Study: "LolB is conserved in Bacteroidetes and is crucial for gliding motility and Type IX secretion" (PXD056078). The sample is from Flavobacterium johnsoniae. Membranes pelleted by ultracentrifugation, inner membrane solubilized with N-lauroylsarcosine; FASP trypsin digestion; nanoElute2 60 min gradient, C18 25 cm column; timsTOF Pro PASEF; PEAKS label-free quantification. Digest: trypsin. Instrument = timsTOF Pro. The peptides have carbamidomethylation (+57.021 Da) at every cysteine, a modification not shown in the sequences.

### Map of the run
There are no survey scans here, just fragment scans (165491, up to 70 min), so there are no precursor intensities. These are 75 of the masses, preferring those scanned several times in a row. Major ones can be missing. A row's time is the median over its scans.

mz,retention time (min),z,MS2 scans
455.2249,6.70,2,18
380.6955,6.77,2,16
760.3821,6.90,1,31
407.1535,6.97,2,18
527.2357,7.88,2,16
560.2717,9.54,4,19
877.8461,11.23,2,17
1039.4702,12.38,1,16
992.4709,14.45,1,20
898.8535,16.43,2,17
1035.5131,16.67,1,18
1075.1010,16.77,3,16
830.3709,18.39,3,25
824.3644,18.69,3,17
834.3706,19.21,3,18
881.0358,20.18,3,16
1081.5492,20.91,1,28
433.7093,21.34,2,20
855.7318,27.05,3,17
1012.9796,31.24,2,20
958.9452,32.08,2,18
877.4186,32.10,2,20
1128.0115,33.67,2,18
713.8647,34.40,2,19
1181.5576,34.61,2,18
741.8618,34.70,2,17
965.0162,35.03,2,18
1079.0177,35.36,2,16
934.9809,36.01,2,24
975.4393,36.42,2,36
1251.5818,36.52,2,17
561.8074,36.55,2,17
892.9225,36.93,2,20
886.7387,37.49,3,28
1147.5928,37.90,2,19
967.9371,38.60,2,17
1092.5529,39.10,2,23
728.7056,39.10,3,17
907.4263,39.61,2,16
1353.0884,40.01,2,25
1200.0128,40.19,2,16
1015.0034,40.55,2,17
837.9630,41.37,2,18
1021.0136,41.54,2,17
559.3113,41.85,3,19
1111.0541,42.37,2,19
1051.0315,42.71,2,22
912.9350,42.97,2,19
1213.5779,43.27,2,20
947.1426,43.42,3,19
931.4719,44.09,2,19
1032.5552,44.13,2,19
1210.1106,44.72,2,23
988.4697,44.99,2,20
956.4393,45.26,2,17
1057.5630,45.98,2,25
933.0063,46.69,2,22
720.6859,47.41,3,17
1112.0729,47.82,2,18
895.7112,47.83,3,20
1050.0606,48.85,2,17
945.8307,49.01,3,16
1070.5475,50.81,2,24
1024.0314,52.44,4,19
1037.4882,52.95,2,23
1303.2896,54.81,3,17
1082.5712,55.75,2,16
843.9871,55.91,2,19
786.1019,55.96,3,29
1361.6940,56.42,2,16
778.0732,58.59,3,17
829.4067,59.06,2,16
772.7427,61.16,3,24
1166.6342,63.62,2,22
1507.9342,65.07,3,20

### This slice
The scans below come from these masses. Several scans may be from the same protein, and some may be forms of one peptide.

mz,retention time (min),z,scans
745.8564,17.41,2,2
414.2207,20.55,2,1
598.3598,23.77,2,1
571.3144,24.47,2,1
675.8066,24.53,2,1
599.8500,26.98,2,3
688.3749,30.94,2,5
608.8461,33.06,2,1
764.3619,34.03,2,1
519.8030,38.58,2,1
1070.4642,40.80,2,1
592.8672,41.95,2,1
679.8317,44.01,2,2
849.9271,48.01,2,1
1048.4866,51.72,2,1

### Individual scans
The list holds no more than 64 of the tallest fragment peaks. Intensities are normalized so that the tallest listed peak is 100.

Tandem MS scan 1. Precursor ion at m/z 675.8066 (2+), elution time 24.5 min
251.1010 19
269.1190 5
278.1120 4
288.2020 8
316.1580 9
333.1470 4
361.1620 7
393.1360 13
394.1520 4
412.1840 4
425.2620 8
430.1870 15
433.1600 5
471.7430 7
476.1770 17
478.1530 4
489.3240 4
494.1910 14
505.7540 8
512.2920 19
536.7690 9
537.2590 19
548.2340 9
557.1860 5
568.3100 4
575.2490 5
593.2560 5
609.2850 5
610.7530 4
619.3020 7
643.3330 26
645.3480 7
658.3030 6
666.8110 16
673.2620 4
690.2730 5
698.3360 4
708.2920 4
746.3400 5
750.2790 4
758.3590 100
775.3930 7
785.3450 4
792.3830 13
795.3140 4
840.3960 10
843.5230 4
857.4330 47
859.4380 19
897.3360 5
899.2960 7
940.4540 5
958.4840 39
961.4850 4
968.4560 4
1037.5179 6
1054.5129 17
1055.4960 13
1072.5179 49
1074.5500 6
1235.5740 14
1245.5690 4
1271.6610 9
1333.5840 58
Candidate: DYNTVDMSHIR
Estimated probability: 99%
Protein: Periplasmic beta-glucosidase (Fjoh_3521, A5FE32)
Ion assignments:
a2	251.1010
internal YN	278.1120
y2	288.2020
b3	393.1360
y3	425.2620
b4-H2O	476.1770
b4	494.1910
y4	512.2920
y9^2	536.7690
b5-H2O	575.2490
b5	593.2560
y10-H2O^2	609.2850
y5	643.3330
prec-H2O^2	666.8110
b6-H2O	690.2730
b6	708.2920
y6	758.3590
y7-NH3	840.3960
y7	857.4330
y8-H2O	940.4540
y8	958.4840
y9-H2O	1054.5129
y9-NH3	1055.4960
y9	1072.5179
y10	1235.5740

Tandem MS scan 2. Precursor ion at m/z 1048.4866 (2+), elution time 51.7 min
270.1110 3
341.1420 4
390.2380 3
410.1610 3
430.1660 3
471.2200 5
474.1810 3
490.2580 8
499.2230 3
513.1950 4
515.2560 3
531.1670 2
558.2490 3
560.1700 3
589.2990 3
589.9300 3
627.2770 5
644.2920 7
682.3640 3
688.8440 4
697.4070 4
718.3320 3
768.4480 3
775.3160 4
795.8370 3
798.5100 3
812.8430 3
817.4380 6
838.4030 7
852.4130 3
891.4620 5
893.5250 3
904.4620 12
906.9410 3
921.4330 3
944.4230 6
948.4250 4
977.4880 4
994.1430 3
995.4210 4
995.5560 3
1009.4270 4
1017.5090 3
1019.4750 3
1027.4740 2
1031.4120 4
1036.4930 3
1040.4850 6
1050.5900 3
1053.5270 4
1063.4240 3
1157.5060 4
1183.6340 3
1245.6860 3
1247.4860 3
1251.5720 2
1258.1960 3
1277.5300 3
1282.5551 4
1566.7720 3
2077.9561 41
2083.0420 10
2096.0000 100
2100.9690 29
Candidate: EASADGINWTFSPMVDISR
Estimated probability: 90%
Protein: Periplasmic beta-glucosidase (Fjoh_3521, A5FE32)
Ion assignments:
b3-H2O	270.1110
b4-H2O	341.1420
b5	474.1810
y4	490.2580
b6-H2O	513.1950
b7	644.2920
y12-NH3^2	718.3320
y7	817.4380
y8	904.4620
b9	944.4230
b10-H2O	1027.4740
prec	2096.0000

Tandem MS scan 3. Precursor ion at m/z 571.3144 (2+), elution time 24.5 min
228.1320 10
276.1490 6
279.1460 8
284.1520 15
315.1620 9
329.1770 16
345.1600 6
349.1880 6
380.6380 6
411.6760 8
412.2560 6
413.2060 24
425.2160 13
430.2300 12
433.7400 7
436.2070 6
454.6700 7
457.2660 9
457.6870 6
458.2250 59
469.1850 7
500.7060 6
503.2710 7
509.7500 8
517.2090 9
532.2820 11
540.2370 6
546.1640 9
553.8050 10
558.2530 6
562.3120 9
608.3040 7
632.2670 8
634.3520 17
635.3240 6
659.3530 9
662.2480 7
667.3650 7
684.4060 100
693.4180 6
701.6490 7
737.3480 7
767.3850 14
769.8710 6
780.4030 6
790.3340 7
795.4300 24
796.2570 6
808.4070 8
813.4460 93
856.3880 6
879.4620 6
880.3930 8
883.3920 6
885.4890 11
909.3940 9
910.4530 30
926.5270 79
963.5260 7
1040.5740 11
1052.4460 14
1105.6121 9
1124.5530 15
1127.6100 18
Candidate: TNLEIPQAQK
Estimated probability: 90%
Protein: Periplasmic beta-glucosidase (Fjoh_3521, A5FE32)
Ion assignments:
internal NL	228.1320
b3	329.1770
internal PQAQ	425.2160
a4	430.2300
b4	458.2250
prec-H2O^2	562.3120
y6	684.4060
y7-H2O	795.4300
y7	813.4460
y8	926.5270
y9	1040.5740

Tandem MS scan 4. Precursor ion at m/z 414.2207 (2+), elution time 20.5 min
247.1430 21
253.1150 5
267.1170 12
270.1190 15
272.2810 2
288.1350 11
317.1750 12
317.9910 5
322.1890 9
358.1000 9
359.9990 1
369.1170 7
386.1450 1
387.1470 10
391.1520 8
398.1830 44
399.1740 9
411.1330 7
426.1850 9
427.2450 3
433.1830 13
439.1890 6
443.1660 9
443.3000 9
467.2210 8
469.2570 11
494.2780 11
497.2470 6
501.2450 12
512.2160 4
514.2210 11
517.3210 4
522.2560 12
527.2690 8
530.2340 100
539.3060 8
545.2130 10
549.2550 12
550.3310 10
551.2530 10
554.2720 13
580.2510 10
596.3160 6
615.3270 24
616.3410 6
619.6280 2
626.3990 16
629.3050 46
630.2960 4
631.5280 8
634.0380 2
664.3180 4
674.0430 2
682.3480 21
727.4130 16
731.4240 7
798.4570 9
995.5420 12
Candidate: VVVPYHGG
Estimated probability: 90%
Protein: DNA primase (dnaG, A5FIZ9)
Ion assignments:
y3	270.1190
internal PYH	398.1830
y4	433.1830
internal VPYH	497.2470
y5	530.2340
y6	629.3050

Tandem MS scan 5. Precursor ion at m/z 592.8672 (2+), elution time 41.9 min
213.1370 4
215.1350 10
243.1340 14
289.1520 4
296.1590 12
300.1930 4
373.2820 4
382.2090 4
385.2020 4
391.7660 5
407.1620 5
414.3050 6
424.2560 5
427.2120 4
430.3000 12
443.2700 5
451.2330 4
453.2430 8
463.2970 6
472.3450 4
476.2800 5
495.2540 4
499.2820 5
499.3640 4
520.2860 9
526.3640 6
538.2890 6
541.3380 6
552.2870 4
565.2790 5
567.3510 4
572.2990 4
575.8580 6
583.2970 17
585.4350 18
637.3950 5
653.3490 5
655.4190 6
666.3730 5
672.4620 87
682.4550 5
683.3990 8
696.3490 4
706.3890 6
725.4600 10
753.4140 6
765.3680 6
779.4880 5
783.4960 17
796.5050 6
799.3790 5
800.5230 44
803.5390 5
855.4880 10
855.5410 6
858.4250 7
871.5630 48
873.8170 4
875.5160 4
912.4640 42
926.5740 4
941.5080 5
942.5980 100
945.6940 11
Candidate: EIAAQSLVLLK
Estimated probability: 99%
Protein: Periplasmic beta-glucosidase (Fjoh_3521, A5FE32)
Ion assignments:
a2	215.1350
b2	243.1340
b3-H2O	296.1590
internal SLV	300.1930
y3	373.2820
b4	385.2020
y7-H2O^2	391.7660
y9-NH3^2	463.2970
y4	472.3450
b5-H2O	495.2540
y5	585.4350
y6	672.4620
b7-NH3	696.3490
y7-NH3	783.4960
y7	800.5230
y8	871.5630
y9	942.5980

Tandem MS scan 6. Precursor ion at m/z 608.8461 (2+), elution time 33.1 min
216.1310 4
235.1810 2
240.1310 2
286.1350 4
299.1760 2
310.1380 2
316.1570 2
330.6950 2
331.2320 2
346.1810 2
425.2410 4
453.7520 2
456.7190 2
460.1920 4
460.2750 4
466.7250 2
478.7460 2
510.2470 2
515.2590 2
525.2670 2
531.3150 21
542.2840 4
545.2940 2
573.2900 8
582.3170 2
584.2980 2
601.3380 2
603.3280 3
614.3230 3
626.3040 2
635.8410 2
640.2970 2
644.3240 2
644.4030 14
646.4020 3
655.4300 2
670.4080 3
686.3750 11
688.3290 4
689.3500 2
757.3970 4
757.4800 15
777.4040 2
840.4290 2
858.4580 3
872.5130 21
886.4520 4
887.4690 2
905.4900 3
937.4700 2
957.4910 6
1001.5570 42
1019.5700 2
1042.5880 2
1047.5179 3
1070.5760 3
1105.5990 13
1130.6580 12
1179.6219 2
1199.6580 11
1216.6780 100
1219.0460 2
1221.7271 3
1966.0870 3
Candidate: SKEDLLAEALK
Estimated probability: 99%
Protein: Periplasmic beta-glucosidase (Fjoh_3521, A5FE32)
Ion assignments:
b2	216.1310
y3	331.2320
y4	460.2750
y5	531.3150
a5	545.2940
b5	573.2900
y6	644.4030
b6	686.3750
b7	757.3970
y7	757.4800
a8	858.4580
y8	872.5130
b8	886.4520
b9	957.4910
y9	1001.5570
b10	1070.5760
prec	1216.6780

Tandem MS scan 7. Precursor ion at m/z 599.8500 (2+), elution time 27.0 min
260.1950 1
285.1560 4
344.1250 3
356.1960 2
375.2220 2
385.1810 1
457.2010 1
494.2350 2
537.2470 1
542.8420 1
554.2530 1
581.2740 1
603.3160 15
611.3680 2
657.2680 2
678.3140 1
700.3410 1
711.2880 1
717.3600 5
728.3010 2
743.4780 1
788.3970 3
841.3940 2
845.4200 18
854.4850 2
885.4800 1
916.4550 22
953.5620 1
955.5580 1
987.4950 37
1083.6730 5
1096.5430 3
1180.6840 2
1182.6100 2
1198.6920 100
Candidate: DLVGSVTRPVR
Estimated probability: 60%
Also possible: another sequence or form (confidence 40%)
Protein: Periplasmic beta-glucosidase (Fjoh_3521, A5FE32), if the peptide is right
Ion assignments:
y5-NH3	611.3680
y8-NH3	854.4850
y9-NH3	953.5620
y10	1083.6730
prec	1198.6920

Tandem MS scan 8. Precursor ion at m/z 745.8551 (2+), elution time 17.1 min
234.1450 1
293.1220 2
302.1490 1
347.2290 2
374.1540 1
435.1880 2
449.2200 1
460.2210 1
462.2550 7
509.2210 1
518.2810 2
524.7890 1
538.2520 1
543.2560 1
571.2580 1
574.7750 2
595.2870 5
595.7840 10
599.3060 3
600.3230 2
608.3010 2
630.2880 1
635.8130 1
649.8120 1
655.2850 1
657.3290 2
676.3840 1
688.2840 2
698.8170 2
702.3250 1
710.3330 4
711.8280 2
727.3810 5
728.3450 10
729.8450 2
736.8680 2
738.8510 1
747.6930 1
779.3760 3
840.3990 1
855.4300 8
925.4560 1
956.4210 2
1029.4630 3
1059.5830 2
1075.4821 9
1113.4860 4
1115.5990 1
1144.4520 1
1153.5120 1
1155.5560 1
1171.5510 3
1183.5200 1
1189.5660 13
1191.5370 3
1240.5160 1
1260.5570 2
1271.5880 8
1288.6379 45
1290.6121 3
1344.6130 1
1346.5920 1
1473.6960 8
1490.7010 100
Candidate: AMVNGYQQHDLSK
Estimated probability: 99%
Protein: Periplasmic beta-glucosidase (Fjoh_3521, A5FE32)
Ion assignments:
y2	234.1450
b3	302.1490
y3	347.2290
y4	462.2550
y9^2	538.2520
y10^2	595.2870
y5	599.3060
y11-H2O^2	635.8130
y12^2	710.3330
y6	727.3810
y7	855.4300
b9	1029.4630
y10-H2O	1171.5510
y10	1189.5660
y11-NH3	1271.5880
y11	1288.6379
b12	1344.6130
prec	1490.7010

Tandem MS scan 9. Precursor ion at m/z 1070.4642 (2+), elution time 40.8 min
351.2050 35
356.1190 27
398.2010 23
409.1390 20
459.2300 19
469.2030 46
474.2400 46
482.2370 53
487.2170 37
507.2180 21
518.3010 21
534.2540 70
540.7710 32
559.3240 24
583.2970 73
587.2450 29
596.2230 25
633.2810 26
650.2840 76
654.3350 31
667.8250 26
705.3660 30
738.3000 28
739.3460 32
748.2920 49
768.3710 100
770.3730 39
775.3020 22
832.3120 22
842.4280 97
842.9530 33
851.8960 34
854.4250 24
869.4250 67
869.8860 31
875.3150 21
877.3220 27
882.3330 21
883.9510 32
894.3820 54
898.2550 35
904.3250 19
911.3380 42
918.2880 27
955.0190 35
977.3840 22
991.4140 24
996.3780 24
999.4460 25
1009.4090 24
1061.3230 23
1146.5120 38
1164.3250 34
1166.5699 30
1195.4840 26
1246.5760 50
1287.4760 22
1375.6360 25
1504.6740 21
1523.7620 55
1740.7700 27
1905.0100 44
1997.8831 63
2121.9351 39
Candidate: GSNLDYDETFETNATMFGK
Estimated probability: 99%
Protein: Periplasmic beta-glucosidase (Fjoh_3521, A5FE32)
Ion assignments:
y3	351.2050
b5-H2O	469.2030
y4	482.2370
b5	487.2170
y5	583.2970
b6	650.2840
y6	654.3350
b7-NH3	748.2920
y7	768.3710
y8	869.4250
b8-NH3	877.3220
b9-H2O	977.3840
y11	1246.5760
y12	1375.6360

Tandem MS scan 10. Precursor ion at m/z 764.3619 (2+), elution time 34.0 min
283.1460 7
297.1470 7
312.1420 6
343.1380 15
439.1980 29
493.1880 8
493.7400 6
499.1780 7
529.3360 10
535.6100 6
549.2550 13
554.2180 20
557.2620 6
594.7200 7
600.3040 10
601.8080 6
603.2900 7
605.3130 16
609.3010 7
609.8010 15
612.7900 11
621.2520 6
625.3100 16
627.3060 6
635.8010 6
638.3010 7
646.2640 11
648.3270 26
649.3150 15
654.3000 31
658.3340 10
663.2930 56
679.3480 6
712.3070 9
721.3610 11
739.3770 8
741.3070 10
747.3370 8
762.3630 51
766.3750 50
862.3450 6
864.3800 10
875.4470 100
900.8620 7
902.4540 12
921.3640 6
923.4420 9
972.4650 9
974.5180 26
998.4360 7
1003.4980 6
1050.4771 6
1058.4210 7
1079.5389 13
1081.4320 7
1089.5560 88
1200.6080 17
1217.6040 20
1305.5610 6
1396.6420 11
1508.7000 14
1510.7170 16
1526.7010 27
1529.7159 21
Candidate: YFQDVLVNSEEGK
Estimated probability: 90%
Protein: DNA primase (dnaG, A5FIZ9)
Ion assignments:
a2	283.1460
b3	439.1980
y5	549.2550
b4	554.2180
y11-H2O^2	600.3040
y11^2	609.3010
y6-NH3	646.2640
y6	663.2930
y7	762.3630
b6	766.3750
y8	875.4470
y9	974.5180
y10	1089.5560
y11	1217.6040

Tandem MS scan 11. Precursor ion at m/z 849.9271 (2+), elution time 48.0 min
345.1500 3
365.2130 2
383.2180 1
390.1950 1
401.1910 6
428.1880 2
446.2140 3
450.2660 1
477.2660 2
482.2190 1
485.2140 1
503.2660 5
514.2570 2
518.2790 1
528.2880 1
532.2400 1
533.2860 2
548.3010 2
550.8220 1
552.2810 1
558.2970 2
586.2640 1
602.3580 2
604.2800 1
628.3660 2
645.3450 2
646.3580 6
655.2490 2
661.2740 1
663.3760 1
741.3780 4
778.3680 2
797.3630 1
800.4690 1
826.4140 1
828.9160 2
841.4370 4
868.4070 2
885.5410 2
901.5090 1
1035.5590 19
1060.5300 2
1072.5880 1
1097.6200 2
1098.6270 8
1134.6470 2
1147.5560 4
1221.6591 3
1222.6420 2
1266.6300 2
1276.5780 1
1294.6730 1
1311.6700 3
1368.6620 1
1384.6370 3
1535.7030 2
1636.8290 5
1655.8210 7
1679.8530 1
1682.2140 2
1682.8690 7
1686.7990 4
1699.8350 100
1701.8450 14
Candidate: FALGYSPETWDALTK
Estimated probability: 45%
Also possible: another sequence or form (confidence 55%)
Protein: DNA primase (dnaG, A5FIZ9), if the peptide is right
Ion assignments:
b5	552.2810
y9	1060.5300
y10	1147.5560

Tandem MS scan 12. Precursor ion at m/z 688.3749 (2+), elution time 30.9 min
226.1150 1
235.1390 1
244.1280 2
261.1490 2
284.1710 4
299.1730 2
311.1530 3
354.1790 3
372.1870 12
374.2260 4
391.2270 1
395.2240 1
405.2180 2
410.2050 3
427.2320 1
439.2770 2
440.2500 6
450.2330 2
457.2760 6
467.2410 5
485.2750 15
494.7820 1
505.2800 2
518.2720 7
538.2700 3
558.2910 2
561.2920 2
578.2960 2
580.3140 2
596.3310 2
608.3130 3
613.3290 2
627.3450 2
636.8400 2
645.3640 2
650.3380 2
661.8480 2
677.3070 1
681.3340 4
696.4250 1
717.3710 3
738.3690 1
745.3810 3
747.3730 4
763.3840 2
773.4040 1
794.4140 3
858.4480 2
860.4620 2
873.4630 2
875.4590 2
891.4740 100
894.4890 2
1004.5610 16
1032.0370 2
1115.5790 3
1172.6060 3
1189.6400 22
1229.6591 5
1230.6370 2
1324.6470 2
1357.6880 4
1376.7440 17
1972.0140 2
Candidate: SVGQLPIYYAHK
Estimated probability: 99%
Protein: Periplasmic beta-glucosidase (Fjoh_3521, A5FE32)
Ion assignments:
b3-H2O	226.1150
b3	244.1280
y2	284.1710
internal GQL	299.1730
b4-H2O	354.1790
b4	372.1870
a5	457.2760
b5	485.2750
y4	518.2720
y9-NH3^2	558.2910
y5	681.3340
y6	794.4140
y7	891.4740
y8	1004.5610
y9-NH3	1115.5790
y10-NH3	1172.6060
y10	1189.6400

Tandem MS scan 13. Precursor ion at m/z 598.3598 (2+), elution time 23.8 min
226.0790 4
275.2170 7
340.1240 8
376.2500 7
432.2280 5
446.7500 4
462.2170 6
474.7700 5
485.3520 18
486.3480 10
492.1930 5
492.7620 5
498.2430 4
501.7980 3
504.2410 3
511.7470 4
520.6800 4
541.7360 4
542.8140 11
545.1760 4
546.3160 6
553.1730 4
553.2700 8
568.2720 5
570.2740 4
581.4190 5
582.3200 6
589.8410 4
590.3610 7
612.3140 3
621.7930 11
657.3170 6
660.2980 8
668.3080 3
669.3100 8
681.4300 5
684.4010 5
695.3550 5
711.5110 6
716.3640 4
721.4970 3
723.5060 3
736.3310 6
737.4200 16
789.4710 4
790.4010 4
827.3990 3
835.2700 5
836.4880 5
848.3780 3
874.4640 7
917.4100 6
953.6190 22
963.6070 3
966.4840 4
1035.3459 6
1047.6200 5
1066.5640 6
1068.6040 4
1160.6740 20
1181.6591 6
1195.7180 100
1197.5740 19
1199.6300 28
Candidate: NQNQLLPLKK
Estimated probability: 90%
Protein: Periplasmic beta-glucosidase (Fjoh_3521, A5FE32)
Ion assignments:
b2-NH3	226.0790
b3-NH3	340.1240
y4	485.3520
prec-NH3^2	589.8410
y6	711.5110
y8	953.6190
prec	1195.7180

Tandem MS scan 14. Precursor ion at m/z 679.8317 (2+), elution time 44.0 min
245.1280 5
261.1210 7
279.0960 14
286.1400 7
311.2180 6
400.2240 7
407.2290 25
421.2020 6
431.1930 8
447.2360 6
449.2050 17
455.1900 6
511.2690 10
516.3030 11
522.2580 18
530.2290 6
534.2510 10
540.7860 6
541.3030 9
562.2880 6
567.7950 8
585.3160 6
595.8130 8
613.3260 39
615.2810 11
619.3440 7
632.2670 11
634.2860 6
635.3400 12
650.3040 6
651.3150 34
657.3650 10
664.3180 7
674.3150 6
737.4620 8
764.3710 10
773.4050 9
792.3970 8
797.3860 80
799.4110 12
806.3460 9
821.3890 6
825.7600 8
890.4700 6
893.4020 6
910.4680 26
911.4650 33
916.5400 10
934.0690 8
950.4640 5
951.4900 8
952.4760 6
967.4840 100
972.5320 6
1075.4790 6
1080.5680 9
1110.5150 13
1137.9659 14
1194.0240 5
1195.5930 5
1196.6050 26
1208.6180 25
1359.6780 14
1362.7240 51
Candidate: YDLGLFQDPYK
Estimated probability: 99%
Protein: Periplasmic beta-glucosidase (Fjoh_3521, A5FE32)
Ion assignments:
b2	279.0960
internal DLG	286.1400
y3	407.2290
b4-H2O	431.1930
b4	449.2050
y4	522.2580
y9^2	540.7860
b5	562.2880
y5	650.3040
y6	797.3860
y7	910.4680
y8-NH3	950.4640
y8	967.4840
y9	1080.5680
y10	1195.5930

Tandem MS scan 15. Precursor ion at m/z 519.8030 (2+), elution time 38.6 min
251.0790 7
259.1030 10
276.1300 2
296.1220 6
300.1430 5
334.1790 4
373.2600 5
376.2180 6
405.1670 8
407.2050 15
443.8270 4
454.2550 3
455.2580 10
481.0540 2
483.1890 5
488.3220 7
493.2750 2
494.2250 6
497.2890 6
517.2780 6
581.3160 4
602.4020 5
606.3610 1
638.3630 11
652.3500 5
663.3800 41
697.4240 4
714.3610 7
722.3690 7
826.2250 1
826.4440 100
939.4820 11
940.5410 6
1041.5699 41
Candidate: VLYGIFQAK
Estimated probability: 99%
Protein: DNA primase (dnaG, A5FIZ9)
Ion assignments:
b3	376.2180
y4	493.2750
y5	606.3610
y6	663.3800
y7	826.4440

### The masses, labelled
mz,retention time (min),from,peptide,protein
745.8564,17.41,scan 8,AMVNGYQQHDLSK,Periplasmic beta-glucosidase (A5FE32)
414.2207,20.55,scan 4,VVVPYHGG,dnaG
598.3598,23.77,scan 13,NQNQLLPLKK,Periplasmic beta-glucosidase (A5FE32)
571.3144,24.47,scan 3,TNLEIPQAQK,Periplasmic beta-glucosidase (A5FE32)
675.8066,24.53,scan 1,DYNTVDMSHIR,Periplasmic beta-glucosidase (A5FE32)
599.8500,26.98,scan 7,DLVGSVTRPVR (uncertain),"Periplasmic beta-glucosidase (A5FE32), if the peptide is right"
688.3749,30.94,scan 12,SVGQLPIYYAHK,Periplasmic beta-glucosidase (A5FE32)
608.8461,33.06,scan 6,SKEDLLAEALK,Periplasmic beta-glucosidase (A5FE32)
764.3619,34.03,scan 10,YFQDVLVNSEEGK,dnaG
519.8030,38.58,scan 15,VLYGIFQAK,dnaG
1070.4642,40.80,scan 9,GSNLDYDETFETNATMFGK,Periplasmic beta-glucosidase (A5FE32)
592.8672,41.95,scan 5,EIAAQSLVLLK,Periplasmic beta-glucosidase (A5FE32)
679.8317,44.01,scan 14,YDLGLFQDPYK,Periplasmic beta-glucosidase (A5FE32)
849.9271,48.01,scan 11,FALGYSPETWDALTK (only a guess),"dnaG, if the peptide is right"
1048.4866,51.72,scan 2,EASADGINWTFSPMVDISR,Periplasmic beta-glucosidase (A5FE32)

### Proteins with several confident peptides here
- Scans 1, 2, 3, 5, 6, 8, 9, 12, 13 and 14: 10 peptides of Periplasmic beta-glucosidase (Fjoh_3521, A5FE32). These scans cover residues 147-165, 189-201, 223-233, 355-365, 387-407, 459-477, 485-495, 521-530 and 600-611 of its 766 residues. Scan 7 may belong here too.
- Scans 4, 10 and 15: 3 peptides of DNA primase (dnaG, A5FIZ9). These scans cover residues 138-150, 259-267 and 697-704 of its 704 residues. Scan 11 may belong here too.